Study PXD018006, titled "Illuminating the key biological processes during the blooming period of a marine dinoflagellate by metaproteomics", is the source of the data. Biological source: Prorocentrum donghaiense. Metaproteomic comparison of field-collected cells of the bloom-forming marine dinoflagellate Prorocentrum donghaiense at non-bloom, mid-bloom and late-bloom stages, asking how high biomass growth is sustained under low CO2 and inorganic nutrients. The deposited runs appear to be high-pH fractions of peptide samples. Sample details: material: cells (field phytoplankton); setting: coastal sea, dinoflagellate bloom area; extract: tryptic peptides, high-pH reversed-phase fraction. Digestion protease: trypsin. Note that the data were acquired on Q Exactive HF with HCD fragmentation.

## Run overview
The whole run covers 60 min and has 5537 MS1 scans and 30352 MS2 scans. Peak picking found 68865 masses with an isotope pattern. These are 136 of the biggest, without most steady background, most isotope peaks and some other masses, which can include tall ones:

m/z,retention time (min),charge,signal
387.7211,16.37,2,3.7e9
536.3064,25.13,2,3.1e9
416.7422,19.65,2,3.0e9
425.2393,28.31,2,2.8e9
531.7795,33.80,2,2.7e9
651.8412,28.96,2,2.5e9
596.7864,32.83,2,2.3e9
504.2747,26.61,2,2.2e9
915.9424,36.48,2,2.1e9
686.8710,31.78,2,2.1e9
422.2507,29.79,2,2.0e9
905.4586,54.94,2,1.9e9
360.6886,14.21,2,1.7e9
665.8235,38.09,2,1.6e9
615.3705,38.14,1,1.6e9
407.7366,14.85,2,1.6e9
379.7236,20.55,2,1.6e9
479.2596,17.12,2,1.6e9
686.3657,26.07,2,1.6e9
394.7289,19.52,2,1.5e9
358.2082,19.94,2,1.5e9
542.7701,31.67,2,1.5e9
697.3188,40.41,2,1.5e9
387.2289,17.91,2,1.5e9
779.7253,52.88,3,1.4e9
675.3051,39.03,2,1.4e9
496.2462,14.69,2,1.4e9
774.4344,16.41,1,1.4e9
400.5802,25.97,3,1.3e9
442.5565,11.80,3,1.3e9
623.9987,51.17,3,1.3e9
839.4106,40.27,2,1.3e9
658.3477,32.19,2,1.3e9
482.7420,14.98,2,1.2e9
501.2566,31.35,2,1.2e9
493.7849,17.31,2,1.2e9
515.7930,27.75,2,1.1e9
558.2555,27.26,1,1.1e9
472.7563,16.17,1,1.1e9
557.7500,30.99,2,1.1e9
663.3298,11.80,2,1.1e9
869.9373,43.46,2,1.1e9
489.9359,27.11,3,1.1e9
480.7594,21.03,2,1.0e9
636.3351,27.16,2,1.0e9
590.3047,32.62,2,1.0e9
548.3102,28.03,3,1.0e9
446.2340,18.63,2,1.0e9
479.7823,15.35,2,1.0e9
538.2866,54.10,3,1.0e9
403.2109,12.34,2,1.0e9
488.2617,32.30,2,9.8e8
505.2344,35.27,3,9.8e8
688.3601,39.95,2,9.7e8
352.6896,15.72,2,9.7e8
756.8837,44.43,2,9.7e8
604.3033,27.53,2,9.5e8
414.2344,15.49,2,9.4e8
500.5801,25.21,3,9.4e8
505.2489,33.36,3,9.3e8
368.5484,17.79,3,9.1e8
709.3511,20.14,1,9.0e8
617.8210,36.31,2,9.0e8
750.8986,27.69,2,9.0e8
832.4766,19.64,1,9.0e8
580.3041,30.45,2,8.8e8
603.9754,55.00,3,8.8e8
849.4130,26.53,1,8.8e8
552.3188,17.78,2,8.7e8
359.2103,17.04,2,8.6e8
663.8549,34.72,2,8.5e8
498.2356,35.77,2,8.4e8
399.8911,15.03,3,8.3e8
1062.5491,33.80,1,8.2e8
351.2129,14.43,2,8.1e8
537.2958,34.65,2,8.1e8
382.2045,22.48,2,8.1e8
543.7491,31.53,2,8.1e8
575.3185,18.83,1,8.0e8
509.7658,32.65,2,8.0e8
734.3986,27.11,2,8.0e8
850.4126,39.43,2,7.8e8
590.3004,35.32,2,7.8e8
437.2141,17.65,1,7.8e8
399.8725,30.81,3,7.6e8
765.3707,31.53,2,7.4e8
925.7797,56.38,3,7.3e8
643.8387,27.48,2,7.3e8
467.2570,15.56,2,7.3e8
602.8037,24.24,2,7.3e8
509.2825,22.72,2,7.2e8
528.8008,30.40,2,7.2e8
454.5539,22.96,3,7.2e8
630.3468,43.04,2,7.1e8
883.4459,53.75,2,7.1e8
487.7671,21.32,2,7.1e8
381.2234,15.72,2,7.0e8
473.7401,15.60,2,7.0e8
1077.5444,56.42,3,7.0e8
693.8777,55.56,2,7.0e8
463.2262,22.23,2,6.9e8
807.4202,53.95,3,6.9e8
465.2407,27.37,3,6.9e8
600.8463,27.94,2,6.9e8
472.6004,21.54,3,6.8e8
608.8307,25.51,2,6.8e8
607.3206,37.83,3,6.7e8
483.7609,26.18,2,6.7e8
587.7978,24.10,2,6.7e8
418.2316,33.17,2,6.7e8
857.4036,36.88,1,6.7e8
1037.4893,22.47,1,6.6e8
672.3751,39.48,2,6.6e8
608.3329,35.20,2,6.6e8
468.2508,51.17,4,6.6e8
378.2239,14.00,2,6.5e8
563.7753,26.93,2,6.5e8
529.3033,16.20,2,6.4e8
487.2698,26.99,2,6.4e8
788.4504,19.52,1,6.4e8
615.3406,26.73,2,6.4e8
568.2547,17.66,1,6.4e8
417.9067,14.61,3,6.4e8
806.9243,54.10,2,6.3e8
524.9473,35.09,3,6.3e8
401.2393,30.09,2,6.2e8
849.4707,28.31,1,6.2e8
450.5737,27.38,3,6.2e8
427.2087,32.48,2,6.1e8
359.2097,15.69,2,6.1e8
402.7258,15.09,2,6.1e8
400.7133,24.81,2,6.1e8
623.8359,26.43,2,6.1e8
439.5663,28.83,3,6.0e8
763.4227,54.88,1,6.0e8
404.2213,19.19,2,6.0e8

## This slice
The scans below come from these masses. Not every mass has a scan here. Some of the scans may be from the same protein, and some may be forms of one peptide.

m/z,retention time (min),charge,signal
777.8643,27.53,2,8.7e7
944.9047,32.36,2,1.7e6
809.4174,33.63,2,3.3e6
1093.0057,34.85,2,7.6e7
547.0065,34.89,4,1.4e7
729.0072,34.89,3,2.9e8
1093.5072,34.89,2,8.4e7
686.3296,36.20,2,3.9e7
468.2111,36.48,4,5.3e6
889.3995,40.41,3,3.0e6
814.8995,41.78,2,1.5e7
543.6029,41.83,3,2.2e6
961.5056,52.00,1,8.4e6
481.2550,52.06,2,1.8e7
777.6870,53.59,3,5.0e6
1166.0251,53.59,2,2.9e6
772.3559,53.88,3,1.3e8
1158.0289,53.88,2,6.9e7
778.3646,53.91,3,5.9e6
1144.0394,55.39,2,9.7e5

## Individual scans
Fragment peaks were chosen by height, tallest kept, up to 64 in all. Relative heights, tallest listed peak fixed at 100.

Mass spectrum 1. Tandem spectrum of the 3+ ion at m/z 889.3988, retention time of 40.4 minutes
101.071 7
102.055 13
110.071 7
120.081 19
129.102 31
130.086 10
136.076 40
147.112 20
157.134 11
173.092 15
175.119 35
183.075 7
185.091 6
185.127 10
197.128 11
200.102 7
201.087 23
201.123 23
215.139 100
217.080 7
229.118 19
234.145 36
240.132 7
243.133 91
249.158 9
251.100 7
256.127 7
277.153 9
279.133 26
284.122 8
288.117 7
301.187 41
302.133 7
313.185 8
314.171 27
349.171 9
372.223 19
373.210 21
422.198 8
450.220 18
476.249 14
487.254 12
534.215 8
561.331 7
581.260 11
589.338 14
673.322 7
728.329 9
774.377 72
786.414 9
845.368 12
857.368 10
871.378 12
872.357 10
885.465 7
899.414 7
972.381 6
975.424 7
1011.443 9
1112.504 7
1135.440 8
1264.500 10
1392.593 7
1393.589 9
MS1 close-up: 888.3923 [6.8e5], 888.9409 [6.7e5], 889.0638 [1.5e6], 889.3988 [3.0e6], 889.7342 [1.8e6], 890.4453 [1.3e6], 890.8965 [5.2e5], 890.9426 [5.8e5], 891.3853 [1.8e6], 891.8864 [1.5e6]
Best match: LEAETTASEAAAQKEYDEFMTDSK with an M+1 precursor
Confidence: 99%
Alternative assignments: none
Source protein: Uncharacterized protein (PCOR1329_LOCUS19155, A0ABN9RBY0, Prorocentrum cordatum)
Assignments: Imm-Q = 101.07, Imm-E = 102.06, Imm-F = 120.08, y1-H2O = 129.10, y1-NH3 = 130.09, Imm-Y = 136.08, y1 = 147.11, internal-TA = 173.09, internal-EA-H2O = 183.08, internal-AQ = 200.10, internal-EA = 201.09, a2 = 215.14, internal-SE = 217.08, y2 = 234.15, b2 = 243.13, internal-AET-H2O = 284.12, internal-ASE = 288.12, internal-AET = 302.13, b3 = 314.17, y3 = 349.17, y4 = 450.22, y5 = 581.26, y6 = 728.33, y7 = 857.37, y17^2 = 975.42, y10 = 1264.50, y11 = 1392.59, y11 isotope = 1393.59

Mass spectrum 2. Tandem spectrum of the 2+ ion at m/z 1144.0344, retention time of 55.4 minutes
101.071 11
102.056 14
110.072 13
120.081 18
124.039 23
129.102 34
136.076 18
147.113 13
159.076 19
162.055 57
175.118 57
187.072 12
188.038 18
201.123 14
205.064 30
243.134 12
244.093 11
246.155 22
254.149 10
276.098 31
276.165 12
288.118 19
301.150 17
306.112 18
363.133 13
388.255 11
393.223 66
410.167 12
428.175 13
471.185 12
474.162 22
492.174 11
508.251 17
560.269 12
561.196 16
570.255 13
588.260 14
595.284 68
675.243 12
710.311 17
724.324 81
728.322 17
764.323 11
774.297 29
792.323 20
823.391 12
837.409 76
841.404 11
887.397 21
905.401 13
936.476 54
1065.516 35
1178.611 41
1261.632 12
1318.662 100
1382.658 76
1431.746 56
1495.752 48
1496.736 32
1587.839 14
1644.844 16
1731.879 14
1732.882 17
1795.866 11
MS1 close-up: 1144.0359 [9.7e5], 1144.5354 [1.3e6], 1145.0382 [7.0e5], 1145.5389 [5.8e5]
Best match: GM[Oxidation]TGEASGVIGMLEVIESDFAR with an M+2 precursor
Confidence: 85%
Alternative assignments: GMTGEASGVIGM[Oxidation]LEVIESDFAR with an M+2 precursor [5%]
Source protein: Uncharacterized protein (PCOR1329_LOCUS19155, A0ABN9RBY0, Prorocentrum cordatum)
Assignments (best match): Imm-E = 102.06, Imm-F = 120.08, y1 = 175.12, b2 = 205.06, y2 = 246.16, internal-TGE = 288.12, b3 = 306.11, b4 = 363.13, y3 = 393.22, b5-CH4SO = 428.18, b5-H2O = 474.16, b5 = 492.17, y4 = 508.25, y5 = 595.28, y6 = 724.32, y7 = 837.41, y8 = 936.48, y9 = 1065.52, y10 = 1178.61

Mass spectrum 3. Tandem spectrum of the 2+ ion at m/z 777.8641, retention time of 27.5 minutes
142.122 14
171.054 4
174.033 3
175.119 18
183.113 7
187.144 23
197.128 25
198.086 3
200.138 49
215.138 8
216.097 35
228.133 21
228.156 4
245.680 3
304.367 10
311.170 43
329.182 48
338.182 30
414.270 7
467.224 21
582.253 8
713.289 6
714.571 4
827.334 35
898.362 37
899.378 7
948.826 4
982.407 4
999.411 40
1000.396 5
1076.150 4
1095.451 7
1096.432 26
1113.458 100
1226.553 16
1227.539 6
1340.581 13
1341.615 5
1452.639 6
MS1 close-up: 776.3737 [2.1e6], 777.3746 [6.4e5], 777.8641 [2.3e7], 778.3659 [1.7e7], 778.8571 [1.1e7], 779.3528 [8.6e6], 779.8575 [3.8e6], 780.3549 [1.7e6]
Best match: ITNINTANMDEYR
Confidence: 99%
Alternative assignments: none
Source protein: Photosystem II 12 kDa extrinsic protein (PCOR1329_LOCUS71278, A0ABN9WWP5, Prorocentrum cordatum)
Assignments: y1 = 175.12, a2 = 187.14, b2-H2O = 197.13, internal-TN-H2O = 198.09, internal-NI-CO = 200.14, b2 = 215.14, internal-TN = 216.10, internal-NI = 228.13, b3-H2O = 311.17, b3 = 329.18, y2 = 338.18, y3 = 467.22, y4 = 582.25, y5 = 713.29, y6 = 827.33, y7 = 898.36, y8 = 999.41, y9-H2O = 1095.45, y9-NH3 = 1096.43, y9 = 1113.46, y10 = 1226.55, y11 = 1340.58

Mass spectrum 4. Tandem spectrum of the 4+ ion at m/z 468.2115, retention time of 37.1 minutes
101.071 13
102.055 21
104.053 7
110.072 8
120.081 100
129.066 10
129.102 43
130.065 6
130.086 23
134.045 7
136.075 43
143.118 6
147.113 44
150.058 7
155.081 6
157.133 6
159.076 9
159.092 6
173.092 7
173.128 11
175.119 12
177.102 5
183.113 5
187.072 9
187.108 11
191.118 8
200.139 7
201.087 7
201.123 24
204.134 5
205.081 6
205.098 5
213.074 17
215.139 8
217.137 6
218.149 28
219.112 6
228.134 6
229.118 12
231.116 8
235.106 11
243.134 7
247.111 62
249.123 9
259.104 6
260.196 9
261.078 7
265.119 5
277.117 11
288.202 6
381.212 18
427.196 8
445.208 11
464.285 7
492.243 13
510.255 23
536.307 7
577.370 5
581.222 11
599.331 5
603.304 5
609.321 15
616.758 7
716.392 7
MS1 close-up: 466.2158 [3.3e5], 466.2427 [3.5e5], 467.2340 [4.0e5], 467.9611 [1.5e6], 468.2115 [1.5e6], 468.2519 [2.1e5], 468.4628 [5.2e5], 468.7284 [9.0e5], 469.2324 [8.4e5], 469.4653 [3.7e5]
Best match: none found

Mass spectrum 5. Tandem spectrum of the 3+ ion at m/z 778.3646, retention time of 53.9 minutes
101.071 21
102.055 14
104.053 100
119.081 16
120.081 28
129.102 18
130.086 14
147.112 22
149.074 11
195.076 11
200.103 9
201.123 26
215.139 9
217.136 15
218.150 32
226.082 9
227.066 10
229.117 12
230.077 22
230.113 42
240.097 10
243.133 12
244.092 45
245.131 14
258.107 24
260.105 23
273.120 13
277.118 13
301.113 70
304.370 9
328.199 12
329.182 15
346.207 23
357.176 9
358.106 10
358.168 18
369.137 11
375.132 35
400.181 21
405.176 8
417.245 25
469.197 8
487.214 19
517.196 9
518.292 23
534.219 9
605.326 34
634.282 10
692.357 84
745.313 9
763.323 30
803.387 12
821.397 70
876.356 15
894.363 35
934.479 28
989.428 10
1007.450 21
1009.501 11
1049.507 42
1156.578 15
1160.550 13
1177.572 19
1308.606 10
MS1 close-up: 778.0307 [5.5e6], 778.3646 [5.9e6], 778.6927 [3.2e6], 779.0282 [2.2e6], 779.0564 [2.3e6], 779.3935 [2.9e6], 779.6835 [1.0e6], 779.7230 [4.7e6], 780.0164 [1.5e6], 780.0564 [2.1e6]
Best match: TQQEFEMLM[Oxidation]QDLESSTAQAK with an M+2 precursor
Confidence: 90%
Alternative assignments: none
Source protein: Uncharacterized protein (PCOR1329_LOCUS75424, A0ABN9XDU6, Prorocentrum cordatum)
Assignments: Imm-Q = 101.07, Imm-E = 102.06, Imm-M = 104.05, Imm-F = 120.08, y1-H2O = 129.10, y1-NH3 = 130.09, y1 = 147.11, internal-AQ = 200.10, y2-NH3 = 201.12, internal-LE-CO = 215.14, internal-ML-CO = 217.14, y2 = 218.15, internal-DL = 229.12, b2 = 230.11, internal-QE-H2O = 240.10, internal-LE = 243.13, internal-QD = 244.09, internal-ML = 245.13, internal-QE = 258.11, internal-EF = 277.12, y3-H2O = 328.20, y3-NH3 = 329.18, y3 = 346.21, internal-QDL = 357.18, b3 = 358.17, internal-QEF = 405.18, y4 = 417.25, b4 = 487.21, y5 = 518.29, internal-QEFE = 534.22, y6 = 605.33, b5 = 634.28, y7 = 692.36, b6-H2O = 745.31, b6 = 763.32, y8-H2O = 803.39, y8 = 821.40, b7-H2O = 876.36, b7 = 894.36, y9 = 934.48, b8-H2O = 989.43, b8 = 1007.45, y10 = 1049.51, y11-NH3 = 1160.55, y11 = 1177.57

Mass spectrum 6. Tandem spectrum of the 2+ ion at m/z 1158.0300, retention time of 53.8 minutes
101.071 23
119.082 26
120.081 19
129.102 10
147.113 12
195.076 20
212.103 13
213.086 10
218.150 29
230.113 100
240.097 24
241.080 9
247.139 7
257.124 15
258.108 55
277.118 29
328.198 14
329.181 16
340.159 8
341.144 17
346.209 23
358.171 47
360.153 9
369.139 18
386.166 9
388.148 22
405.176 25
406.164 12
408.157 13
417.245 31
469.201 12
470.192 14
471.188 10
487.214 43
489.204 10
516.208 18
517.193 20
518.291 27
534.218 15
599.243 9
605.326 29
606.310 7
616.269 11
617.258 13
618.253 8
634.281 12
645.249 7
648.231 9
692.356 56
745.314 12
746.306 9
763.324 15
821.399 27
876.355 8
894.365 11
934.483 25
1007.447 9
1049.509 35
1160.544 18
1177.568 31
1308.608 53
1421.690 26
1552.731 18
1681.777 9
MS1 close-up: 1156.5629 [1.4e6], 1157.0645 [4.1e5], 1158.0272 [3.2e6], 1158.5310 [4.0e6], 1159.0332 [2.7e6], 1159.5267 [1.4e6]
Best match: TQQEFEMLMQDLESSTAQAK
Confidence: 99%
Alternative assignments: none
Source protein: Uncharacterized protein (PCOR1329_LOCUS75424, A0ABN9XDU6, Prorocentrum cordatum)
Assignments: Imm-Q = 101.07, Imm-F = 120.08, y1-H2O = 129.10, y1 = 147.11, b2-H2O = 212.10, b2-NH3 = 213.09, y2 = 218.15, b2 = 230.11, internal-QE-H2O = 240.10, internal-QQ = 257.12, internal-QE = 258.11, internal-EF = 277.12, y3-H2O = 328.20, y3-NH3 = 329.18, b3-H2O = 340.16, b3-NH3 = 341.14, y3 = 346.21, b3 = 358.17, internal-QQE = 386.17, internal-QEF = 405.18, internal-FEM = 408.16, y4 = 417.25, b4-H2O = 469.20, b4-NH3 = 470.19, b4 = 487.21, y5 = 518.29, internal-QEFE = 534.22, y6 = 605.33, b5-H2O = 616.27, b5-NH3 = 617.26, b5 = 634.28, y7 = 692.36, b6-H2O = 745.31, b6 = 763.32, y8 = 821.40, b7-H2O = 876.36, b7 = 894.37, y9 = 934.48, b8 = 1007.45, y10 = 1049.51, y11-NH3 = 1160.54, y11 = 1177.57, y12 = 1308.61, y13 = 1421.69, y14 = 1552.73, y15 = 1681.78

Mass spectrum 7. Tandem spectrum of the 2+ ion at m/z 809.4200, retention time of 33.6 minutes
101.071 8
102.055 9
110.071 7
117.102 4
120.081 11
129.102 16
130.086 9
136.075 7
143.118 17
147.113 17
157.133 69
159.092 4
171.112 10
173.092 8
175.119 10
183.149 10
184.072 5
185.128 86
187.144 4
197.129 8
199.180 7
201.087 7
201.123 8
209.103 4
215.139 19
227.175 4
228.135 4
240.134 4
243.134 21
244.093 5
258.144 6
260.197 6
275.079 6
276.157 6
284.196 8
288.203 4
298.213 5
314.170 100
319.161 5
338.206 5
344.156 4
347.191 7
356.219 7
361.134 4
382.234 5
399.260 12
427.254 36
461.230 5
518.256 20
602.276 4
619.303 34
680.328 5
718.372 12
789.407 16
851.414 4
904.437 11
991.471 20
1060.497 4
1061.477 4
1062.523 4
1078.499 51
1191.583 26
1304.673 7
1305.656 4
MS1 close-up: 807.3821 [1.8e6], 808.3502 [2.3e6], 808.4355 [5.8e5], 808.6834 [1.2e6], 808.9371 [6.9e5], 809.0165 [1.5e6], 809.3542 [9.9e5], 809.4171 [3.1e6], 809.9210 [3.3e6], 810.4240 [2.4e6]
Best match: AIEIISSDAVSANAEK
Confidence: 99%
Alternative assignments: none
Source protein: Uncharacterized protein (PCOR1329_LOCUS75424, A0ABN9XDU6, Prorocentrum cordatum)
Assignments: Imm-E = 102.06, y1-H2O = 129.10, y1-NH3 = 130.09, internal-AV-CO = 143.12, y1 = 147.11, a2 = 157.13, internal-AV = 171.11, internal-AE-CO = 173.09, b2 = 185.13, internal-II-CO = 199.18, internal-AE = 201.09, internal-IS = 201.12, internal-IE-CO = 215.14, internal-II = 227.18, internal-IE = 243.13, y2-H2O = 258.14, y2 = 276.16, b3 = 314.17, internal-IEI-H2O = 338.21, internal-SANA = 344.16, y3 = 347.19, internal-IEI = 356.22, internal-SSDA = 361.13, a4 = 399.26, b4 = 427.25, y4 = 461.23, y6-NH3 = 602.28, y6 = 619.30, y7 = 718.37, y8 = 789.41, y9 = 904.44, y10 = 991.47, y11-H2O = 1060.50, y11-NH3 = 1061.48, y11 = 1078.50, y12 = 1191.58, y13 = 1304.67

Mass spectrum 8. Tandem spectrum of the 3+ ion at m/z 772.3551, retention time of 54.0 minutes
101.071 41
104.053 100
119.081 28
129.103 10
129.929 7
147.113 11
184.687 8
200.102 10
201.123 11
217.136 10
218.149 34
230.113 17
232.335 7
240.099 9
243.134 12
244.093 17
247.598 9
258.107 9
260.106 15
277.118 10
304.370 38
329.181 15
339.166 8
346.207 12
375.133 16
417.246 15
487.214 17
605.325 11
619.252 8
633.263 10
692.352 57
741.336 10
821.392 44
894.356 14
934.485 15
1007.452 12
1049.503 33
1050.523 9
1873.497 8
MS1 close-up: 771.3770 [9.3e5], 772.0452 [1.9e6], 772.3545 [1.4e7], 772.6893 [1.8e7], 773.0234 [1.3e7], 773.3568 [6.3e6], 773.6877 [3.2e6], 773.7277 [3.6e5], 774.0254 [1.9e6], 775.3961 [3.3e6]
The same neutral mass as scan 6, at another charge and at about the same time. Shared peaks include that scan's y2, y3, y4, y6, y7, y8, y9 and y10.
Best match: TQQEFEMLMQDLESSTAQAK
Confidence: 99%
Alternative assignments: none
Source protein: Uncharacterized protein (PCOR1329_LOCUS75424, A0ABN9XDU6, Prorocentrum cordatum)
Assignments: Imm-Q = 101.07, Imm-M = 104.05, y1-H2O = 129.10, y1 = 147.11, internal-AQ = 200.10, y2-NH3 = 201.12, y2 = 218.15, b2 = 230.11, internal-QE-H2O = 240.10, internal-LE = 243.13, internal-QD = 244.09, internal-QE = 258.11, internal-MQ = 260.11, internal-EF = 277.12, y3-NH3 = 329.18, y3 = 346.21, internal-MQD = 375.13, y4 = 417.25, b4 = 487.21, y6 = 605.33, y7 = 692.35, y8 = 821.39, b7 = 894.36, y9 = 934.49, b8 = 1007.45, y10 = 1049.50

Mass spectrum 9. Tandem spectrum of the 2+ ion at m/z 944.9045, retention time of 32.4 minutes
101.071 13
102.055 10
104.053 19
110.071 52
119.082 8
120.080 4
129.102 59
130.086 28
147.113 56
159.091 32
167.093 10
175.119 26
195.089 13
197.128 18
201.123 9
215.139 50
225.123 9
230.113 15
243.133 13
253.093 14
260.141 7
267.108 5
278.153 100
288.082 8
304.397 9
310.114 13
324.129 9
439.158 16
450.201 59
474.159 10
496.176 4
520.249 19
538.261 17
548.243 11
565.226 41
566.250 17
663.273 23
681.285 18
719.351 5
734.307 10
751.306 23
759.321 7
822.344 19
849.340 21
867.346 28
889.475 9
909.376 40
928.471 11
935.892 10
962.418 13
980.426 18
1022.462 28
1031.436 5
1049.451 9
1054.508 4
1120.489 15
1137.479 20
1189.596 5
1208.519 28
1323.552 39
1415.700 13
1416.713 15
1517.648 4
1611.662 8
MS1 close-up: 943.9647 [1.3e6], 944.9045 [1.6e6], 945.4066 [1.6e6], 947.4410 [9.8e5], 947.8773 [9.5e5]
Best match: EIEGHDADISAWDGDMK
Confidence: 99%
Alternative assignments: none
Source protein: Uncharacterized protein (PCOR1329_LOCUS75424, A0ABN9XDU6, Prorocentrum cordatum)
Assignments: a1 = 102.06, Imm-M = 104.05, Imm-H = 110.07, y1-H2O = 129.10, y1-NH3 = 130.09, y1 = 147.11, Imm-W = 159.09, internal-GH-CO = 167.09, internal-GH = 195.09, internal-IS = 201.12, a2 = 215.14, b2-H2O = 225.12, b2 = 243.13, internal-HD = 253.09, y2-H2O = 260.14, y2 = 278.15, internal-DGD = 288.08, internal-GHD = 310.11, internal-EGH = 324.13, internal-EGHD = 439.16, y4 = 450.20, internal-WDGD = 474.16, a5 = 538.26, b5-H2O = 548.24, y5 = 565.23, b5 = 566.25, b6-H2O = 663.27, b6 = 681.29, b7-H2O = 734.31, y6 = 751.31, y14^2 = 759.32, y7 = 822.34, b8-H2O = 849.34, b8 = 867.35, y8 = 909.38, precursor-H2O^2 = 935.89, b9-H2O = 962.42, b9 = 980.43, y9 = 1022.46, b10-H2O = 1049.45, b11-H2O = 1120.49, y10 = 1137.48, y11 = 1208.52, y12 = 1323.55, y14 = 1517.65, b15 = 1611.66

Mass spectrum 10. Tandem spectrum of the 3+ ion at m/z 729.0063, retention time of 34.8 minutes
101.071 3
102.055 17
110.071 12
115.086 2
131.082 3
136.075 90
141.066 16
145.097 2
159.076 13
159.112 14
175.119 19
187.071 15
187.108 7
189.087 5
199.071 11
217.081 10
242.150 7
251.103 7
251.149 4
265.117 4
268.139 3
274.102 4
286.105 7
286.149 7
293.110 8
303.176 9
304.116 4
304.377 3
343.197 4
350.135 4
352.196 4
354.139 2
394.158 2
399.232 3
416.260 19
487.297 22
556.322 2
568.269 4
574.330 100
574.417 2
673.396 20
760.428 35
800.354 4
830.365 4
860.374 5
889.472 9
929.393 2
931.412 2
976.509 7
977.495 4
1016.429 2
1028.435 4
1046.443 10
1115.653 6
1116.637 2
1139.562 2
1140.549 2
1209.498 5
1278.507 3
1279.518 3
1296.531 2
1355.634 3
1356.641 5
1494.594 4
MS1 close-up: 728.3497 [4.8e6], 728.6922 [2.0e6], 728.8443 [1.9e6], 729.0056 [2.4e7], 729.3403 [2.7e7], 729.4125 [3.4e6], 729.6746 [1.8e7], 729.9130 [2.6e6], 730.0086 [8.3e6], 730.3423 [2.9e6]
Best match: ADYETLHTDYSESVSALQR
Confidence: 99%
Alternative assignments: none
Source protein: Uncharacterized protein (PCOR1329_LOCUS75424, A0ABN9XDU6, Prorocentrum cordatum)
Assignments: Imm-Q = 101.07, Imm-E = 102.06, Imm-H = 110.07, Imm-Y = 136.08, a2 = 159.08, internal-SV-CO = 159.11, y1 = 175.12, b2 = 187.07, internal-SV = 187.11, internal-TD-CO = 189.09, internal-TD-H2O = 199.07, internal-TD = 217.08, internal-LQ = 242.15, internal-YS = 251.10, internal-LH = 251.15, internal-YE-CO = 265.12, y2-NH3 = 286.15, internal-YE = 293.11, y2 = 303.18, b3 = 350.14, internal-TLH = 352.20, internal-HTD = 354.14, internal-YET = 394.16, y3-NH3 = 399.23, y3 = 416.26, y4 = 487.30, y5-H2O = 556.32, y5 = 574.33, y6 = 673.40, y7 = 760.43, b7 = 830.37, y8 = 889.47, b8 = 931.41, y9 = 976.51, b9-H2O = 1028.44, b9 = 1046.44, y10 = 1139.56, b10 = 1209.50, b11 = 1296.53, y12 = 1355.63, y12 isotope = 1356.64, b13-H2O = 1494.59

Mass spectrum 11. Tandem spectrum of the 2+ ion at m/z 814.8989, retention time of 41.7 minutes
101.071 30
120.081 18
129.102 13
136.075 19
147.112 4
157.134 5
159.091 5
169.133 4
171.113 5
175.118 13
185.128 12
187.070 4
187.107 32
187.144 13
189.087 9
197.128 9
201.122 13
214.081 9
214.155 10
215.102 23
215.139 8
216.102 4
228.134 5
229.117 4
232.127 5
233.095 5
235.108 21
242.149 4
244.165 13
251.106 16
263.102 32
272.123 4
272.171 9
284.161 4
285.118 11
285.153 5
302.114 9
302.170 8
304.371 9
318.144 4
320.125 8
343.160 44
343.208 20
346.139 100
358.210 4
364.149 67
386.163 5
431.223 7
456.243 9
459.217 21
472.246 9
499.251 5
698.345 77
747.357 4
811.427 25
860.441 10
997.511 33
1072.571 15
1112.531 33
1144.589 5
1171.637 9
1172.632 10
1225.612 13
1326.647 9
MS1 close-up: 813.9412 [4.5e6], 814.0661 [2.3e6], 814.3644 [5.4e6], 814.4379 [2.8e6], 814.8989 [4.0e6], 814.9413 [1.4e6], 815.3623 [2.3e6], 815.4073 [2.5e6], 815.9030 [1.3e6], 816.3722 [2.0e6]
Best match: GSSATLDWLPEEAPR
Confidence: 99%
Alternative assignments: none
Source protein: Uncharacterized protein (PCOR1329_LOCUS82600, A0ABN9Y6N0, Prorocentrum cordatum)
Assignments: Imm-W = 159.09, y1 = 175.12, b3-H2O = 214.08, y2 = 272.17, b4-H2O = 285.12, y3 = 343.21, b5-H2O = 386.16, y4 = 472.25, y8^2 = 499.25, y6 = 698.35, y7 = 811.43, y8 = 997.51, y9 = 1112.53, y10 = 1225.61, y11 = 1326.65

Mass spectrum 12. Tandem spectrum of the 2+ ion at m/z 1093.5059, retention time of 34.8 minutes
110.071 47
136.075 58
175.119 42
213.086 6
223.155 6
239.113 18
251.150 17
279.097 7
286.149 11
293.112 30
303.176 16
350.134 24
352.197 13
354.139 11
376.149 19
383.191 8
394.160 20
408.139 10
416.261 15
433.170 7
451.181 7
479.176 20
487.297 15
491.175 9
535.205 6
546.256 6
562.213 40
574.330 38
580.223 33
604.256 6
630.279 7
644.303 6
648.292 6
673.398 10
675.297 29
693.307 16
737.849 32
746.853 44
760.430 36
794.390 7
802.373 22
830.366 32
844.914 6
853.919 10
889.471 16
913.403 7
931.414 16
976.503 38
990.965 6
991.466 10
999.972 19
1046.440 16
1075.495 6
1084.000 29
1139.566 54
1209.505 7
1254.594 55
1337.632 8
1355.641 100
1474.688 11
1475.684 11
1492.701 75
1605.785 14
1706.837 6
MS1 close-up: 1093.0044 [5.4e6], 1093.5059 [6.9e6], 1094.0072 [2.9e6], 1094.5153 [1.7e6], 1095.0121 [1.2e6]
Best match: ADYETLHTDYSESVSALQR with an M+1 precursor
Confidence: 99%
Alternative assignments: none
Source protein: Uncharacterized protein (PCOR1329_LOCUS75424, A0ABN9XDU6, Prorocentrum cordatum)
Assignments: Imm-H = 110.07, Imm-Y = 136.08, y1 = 175.12, internal-LH-CO = 223.16, internal-HT = 239.11, internal-LH = 251.15, internal-DY = 279.10, y2-NH3 = 286.15, internal-YE = 293.11, y2 = 303.18, b3 = 350.13, internal-TLH = 352.20, internal-HTD = 354.14, internal-YET-H2O = 376.15, internal-YET = 394.16, internal-DYE = 408.14, y3 = 416.26, a4 = 451.18, b4 = 479.18, y4 = 487.30, b5-H2O = 562.21, y5 = 574.33, b5 = 580.22, y6 = 673.40, b6-H2O = 675.30, b6 = 693.31, y13-H2O^2 = 737.85, y13^2 = 746.85, y7 = 760.43, y14-H2O^2 = 794.39, a7 = 802.37, b7 = 830.37, y15-H2O^2 = 844.91, y15^2 = 853.92, y8 = 889.47, b8-H2O = 913.40, b8 = 931.41, y9 = 976.50, y17-H2O^2 = 990.97, y17-NH3^2 = 991.47, y17^2 = 999.97, b9 = 1046.44, precursor-H2O^2 = 1084.00, y10 = 1139.57, b10 = 1209.51, y11 = 1254.59, y12-H2O = 1337.63, y12 = 1355.64, y13-H2O = 1474.69, y13-NH3 = 1475.68, y13 = 1492.70, y14 = 1605.79, y15 = 1706.84

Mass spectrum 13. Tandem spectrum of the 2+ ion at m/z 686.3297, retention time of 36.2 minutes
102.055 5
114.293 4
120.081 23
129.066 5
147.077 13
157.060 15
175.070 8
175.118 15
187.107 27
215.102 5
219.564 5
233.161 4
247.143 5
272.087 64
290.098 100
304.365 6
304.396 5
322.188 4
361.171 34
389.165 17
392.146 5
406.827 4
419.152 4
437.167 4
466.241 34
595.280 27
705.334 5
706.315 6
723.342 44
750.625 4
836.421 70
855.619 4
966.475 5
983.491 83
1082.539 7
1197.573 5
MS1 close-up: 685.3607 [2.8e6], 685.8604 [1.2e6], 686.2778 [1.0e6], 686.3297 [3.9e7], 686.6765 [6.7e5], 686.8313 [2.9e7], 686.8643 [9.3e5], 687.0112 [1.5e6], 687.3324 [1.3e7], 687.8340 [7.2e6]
Best match: SSDVFLQEGSFR
Confidence: 99%
Alternative assignments: none
Source protein: Protochlorophyllide reductase (PCOR1329_LOCUS22066, A0ABN9RN13, Prorocentrum cordatum)
Assignments: Imm-E = 102.06, Imm-F = 120.08, a2 = 147.08, b2-H2O = 157.06, b2 = 175.07, y1 = 175.12, internal-DV-CO = 187.11, internal-DV = 215.10, internal-VF = 247.14, b3-H2O = 272.09, b3 = 290.10, y2 = 322.19, a4 = 361.17, b4 = 389.17, y4 = 466.24, y5 = 595.28, y6-H2O = 705.33, y6-NH3 = 706.32, y6 = 723.34, y7 = 836.42, y8 = 983.49

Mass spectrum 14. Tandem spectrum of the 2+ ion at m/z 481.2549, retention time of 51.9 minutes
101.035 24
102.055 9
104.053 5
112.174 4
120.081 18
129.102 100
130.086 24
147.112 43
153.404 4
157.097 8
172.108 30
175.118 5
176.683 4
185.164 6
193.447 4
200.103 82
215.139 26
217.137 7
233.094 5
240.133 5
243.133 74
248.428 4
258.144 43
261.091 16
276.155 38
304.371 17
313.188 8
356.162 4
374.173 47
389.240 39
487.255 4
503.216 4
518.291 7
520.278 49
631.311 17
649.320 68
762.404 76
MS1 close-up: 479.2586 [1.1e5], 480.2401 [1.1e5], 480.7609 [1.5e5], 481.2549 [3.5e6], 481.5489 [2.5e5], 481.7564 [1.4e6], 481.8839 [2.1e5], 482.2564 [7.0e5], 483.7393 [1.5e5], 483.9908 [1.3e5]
Best match: [Carbamyl]-GVIEMLEK
Confidence: 90%
Alternative assignments: none
Source protein: Uncharacterized protein (PCOR1329_LOCUS75424, A0ABN9XDU6, Prorocentrum cordatum)
Assignments: b1 = 101.04, Imm-E = 102.06, Imm-M = 104.05, y1-H2O = 129.10, y1-NH3 = 130.09, y1 = 147.11, a2 = 172.11, b2 = 200.10, internal-IE-CO = 215.14, internal-EM-CO = 233.09, internal-IE = 243.13, y2-H2O = 258.14, internal-EM = 261.09, y2 = 276.16, b3 = 313.19, internal-IEM-H2O = 356.16, internal-IEM = 374.17, y3 = 389.24, internal-IEML = 487.26, internal-EMLE = 503.22, y4 = 520.28, y5-H2O = 631.31, y5 = 649.32, y6 = 762.40

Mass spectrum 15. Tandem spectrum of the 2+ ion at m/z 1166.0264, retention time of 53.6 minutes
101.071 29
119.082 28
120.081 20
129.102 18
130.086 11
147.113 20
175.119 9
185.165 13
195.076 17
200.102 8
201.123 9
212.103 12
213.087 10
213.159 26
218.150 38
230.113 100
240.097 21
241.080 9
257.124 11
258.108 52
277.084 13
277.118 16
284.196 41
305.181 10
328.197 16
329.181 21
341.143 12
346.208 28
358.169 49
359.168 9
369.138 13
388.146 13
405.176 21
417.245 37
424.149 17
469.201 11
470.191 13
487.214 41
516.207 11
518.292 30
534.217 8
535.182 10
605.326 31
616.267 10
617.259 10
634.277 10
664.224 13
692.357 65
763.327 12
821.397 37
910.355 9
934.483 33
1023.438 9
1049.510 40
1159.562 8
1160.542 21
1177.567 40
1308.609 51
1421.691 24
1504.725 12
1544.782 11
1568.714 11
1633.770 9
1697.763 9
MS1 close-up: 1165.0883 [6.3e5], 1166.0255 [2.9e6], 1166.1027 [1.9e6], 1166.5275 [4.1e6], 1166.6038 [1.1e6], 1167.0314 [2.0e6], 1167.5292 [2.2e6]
Against scan 6, the neutral mass is about 15.99 Da heavier. Shared peaks include that scan's y6, y7, y8, y9, y10, y11, y12 and y13. Moved by the same mass: scan 6's b7 to 910.36, b8 to 1023.44, y14 to 1568.71, y15 to 1697.76.
Best match: TQQEFEM[Oxidation]LMQDLESSTAQAK
Confidence: 99%
Alternative assignments: none
Source protein: Uncharacterized protein (PCOR1329_LOCUS75424, A0ABN9XDU6, Prorocentrum cordatum)
Assignments: Imm-Q = 101.07, Imm-F = 120.08, y1-H2O = 129.10, y1-NH3 = 130.09, y1 = 147.11, internal-AQ = 200.10, y2-NH3 = 201.12, b2-H2O = 212.10, b2-NH3 = 213.09, y2 = 218.15, b2 = 230.11, internal-QE-H2O = 240.10, internal-QQ = 257.12, internal-QE = 258.11, internal-EM[Oxidation] = 277.08, internal-EF = 277.12, y3-H2O = 328.20, y3-NH3 = 329.18, b3-NH3 = 341.14, y3 = 346.21, b3 = 358.17, internal-QEF = 405.18, y4 = 417.25, b4-H2O = 469.20, b4-NH3 = 470.19, b4 = 487.21, y5 = 518.29, internal-QEFE = 534.22, y6 = 605.33, b5-H2O = 616.27, b5-NH3 = 617.26, b5 = 634.28, y7 = 692.36, b6 = 763.33, y8 = 821.40, b7 = 910.36, y9 = 934.48, b8 = 1023.44, y10 = 1049.51, y11-H2O = 1159.56, y11-NH3 = 1160.54, y11 = 1177.57, y12 = 1308.61, y13 = 1421.69, y14-CH4SO = 1504.73, y14 = 1568.71, y15-CH4SO = 1633.77, y15 = 1697.76

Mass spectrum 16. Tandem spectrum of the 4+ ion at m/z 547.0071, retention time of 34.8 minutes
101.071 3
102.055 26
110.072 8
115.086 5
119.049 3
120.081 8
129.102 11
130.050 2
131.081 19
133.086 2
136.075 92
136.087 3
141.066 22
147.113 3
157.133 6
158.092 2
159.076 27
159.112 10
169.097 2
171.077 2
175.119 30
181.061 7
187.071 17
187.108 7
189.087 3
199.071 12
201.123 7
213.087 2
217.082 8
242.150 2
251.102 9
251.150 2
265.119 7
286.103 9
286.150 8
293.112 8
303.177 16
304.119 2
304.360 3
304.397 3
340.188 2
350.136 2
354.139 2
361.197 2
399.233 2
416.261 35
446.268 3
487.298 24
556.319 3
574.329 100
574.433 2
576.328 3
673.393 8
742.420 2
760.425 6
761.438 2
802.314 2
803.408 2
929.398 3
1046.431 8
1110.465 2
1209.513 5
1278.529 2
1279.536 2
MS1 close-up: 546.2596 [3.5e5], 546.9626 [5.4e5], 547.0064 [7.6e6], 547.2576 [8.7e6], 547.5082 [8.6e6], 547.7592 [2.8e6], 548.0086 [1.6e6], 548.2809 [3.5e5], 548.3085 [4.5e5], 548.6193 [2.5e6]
The same neutral mass as scan 10, at another charge and at about the same time. The peaks in common include scan 10's b10, y1, y2, y3, y4, y5, y6 and y7.
Best match: ADYETLHTDYSESVSALQR
Confidence: 99%
Alternative assignments: none
Source protein: Uncharacterized protein (PCOR1329_LOCUS75424, A0ABN9XDU6, Prorocentrum cordatum)
Assignments: Imm-Q = 101.07, Imm-E = 102.06, Imm-H = 110.07, Imm-Y = 136.08, y1-NH3 = 158.09, a2 = 159.08, internal-SV-CO = 159.11, internal-SV-H2O = 169.10, y1 = 175.12, b2 = 187.07, internal-SV = 187.11, internal-TD-CO = 189.09, internal-TD-H2O = 199.07, internal-TD = 217.08, internal-LQ = 242.15, internal-YS = 251.10, internal-LH = 251.15, internal-YE-CO = 265.12, y2-NH3 = 286.15, internal-YE = 293.11, y2 = 303.18, b3 = 350.14, internal-HTD = 354.14, y3-NH3 = 399.23, y3 = 416.26, y4 = 487.30, y5-H2O = 556.32, y5 = 574.33, y6 = 673.39, y7-H2O = 742.42, y7 = 760.43, y14^2 = 803.41, b9 = 1046.43, b10 = 1209.51, b11-H2O = 1278.53, b11-H2O isotope = 1279.54

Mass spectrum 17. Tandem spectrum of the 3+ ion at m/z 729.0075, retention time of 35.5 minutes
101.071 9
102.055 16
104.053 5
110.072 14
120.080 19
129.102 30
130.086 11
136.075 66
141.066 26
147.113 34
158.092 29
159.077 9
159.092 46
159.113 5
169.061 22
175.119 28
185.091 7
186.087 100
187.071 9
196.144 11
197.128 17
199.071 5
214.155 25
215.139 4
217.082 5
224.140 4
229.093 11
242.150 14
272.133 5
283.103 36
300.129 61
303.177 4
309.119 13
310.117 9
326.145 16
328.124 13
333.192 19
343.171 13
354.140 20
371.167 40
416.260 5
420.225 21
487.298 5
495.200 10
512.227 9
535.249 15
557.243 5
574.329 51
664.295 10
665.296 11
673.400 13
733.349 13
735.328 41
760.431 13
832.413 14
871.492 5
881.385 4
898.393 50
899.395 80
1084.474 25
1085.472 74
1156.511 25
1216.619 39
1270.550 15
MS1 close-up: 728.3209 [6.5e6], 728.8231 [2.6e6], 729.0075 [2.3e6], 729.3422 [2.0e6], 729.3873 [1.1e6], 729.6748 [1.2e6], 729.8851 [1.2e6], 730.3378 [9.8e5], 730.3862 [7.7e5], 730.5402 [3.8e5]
Same neutral mass as scan 16, at another charge. The peaks in common include that scan's b2, y1, y2, y3, y4, y5, y6 and y7.
Best match: ADYETLHTDYSESVSALQR
Confidence: 90%
Alternative assignments: none
Source protein: Uncharacterized protein (PCOR1329_LOCUS75424, A0ABN9XDU6, Prorocentrum cordatum)
Assignments: Imm-Q = 101.07, Imm-E = 102.06, Imm-H = 110.07, Imm-Y = 136.08, y1-NH3 = 158.09, a2 = 159.08, b2-H2O = 169.06, y1 = 175.12, b2 = 187.07, y2 = 303.18, y3 = 416.26, y4 = 487.30, y5 = 574.33, y6 = 673.40, y7 = 760.43

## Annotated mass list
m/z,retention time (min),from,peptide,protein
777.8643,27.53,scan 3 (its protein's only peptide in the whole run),ITNINTANMDEYR,Photosystem II 12 kDa extrinsic protein (A0ABN9WWP5) (rests on one peptide)
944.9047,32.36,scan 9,EIEGHDADISAWDGDMK,Uncharacterized protein (A0ABN9XDU6)
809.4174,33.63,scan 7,AIEIISSDAVSANAEK,Uncharacterized protein (A0ABN9XDU6)
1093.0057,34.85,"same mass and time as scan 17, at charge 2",ADYETLHTDYSESVSALQR,Uncharacterized protein (A0ABN9XDU6)
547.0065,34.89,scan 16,ADYETLHTDYSESVSALQR,Uncharacterized protein (A0ABN9XDU6)
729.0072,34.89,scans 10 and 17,ADYETLHTDYSESVSALQR,Uncharacterized protein (A0ABN9XDU6)
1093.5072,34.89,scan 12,ADYETLHTDYSESVSALQR with an M+1 precursor,Uncharacterized protein (A0ABN9XDU6)
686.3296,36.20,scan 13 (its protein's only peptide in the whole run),SSDVFLQEGSFR,Protochlorophyllide reductase (A0ABN9RN13) (rests on one peptide)
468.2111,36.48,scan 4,unassigned,-
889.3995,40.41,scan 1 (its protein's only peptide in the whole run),LEAETTASEAAAQKEYDEFMTDSK with an M+1 precursor,Uncharacterized protein (A0ABN9RBY0) (rests on one peptide)
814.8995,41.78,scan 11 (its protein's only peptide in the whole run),GSSATLDWLPEEAPR,Uncharacterized protein (A0ABN9Y6N0) (rests on one peptide)
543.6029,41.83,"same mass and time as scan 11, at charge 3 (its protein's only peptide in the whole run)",GSSATLDWLPEEAPR,Uncharacterized protein (A0ABN9Y6N0) (rests on one peptide)
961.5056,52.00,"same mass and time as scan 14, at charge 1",[Carbamyl]-GVIEMLEK,Uncharacterized protein (A0ABN9XDU6)
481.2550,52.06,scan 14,[Carbamyl]-GVIEMLEK,Uncharacterized protein (A0ABN9XDU6)
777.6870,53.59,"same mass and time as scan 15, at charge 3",TQQEFEM[Oxidation]LMQDLESSTAQAK,Uncharacterized protein (A0ABN9XDU6)
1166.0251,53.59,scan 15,TQQEFEM[Oxidation]LMQDLESSTAQAK,Uncharacterized protein (A0ABN9XDU6)
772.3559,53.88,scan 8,TQQEFEMLMQDLESSTAQAK,Uncharacterized protein (A0ABN9XDU6)
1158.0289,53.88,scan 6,TQQEFEMLMQDLESSTAQAK,Uncharacterized protein (A0ABN9XDU6)
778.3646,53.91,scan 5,TQQEFEMLM[Oxidation]QDLESSTAQAK with an M+2 precursor,Uncharacterized protein (A0ABN9XDU6)
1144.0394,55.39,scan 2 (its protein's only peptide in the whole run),GM[Oxidation]TGEASGVIGMLEVIESDFAR with an M+2 precursor (site uncertain),Uncharacterized protein (A0ABN9RBY0) (rests on one peptide)

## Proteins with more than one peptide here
- Scans 1 and 2: 2 peptides of Uncharacterized protein (PCOR1329_LOCUS19155, A0ABN9RBY0, Prorocentrum cordatum). These scans cover residues 596-641 of its 728 residues.
- Scans 5, 6, 7, 8, 9, 10, 12, 14, 15, 16 and 17: 5 peptides of Uncharacterized protein (PCOR1329_LOCUS75424, A0ABN9XDU6, Prorocentrum cordatum). These scans cover residues 103-119, 130-148, 216-223, 242-261 and 330-345 of its 667 residues.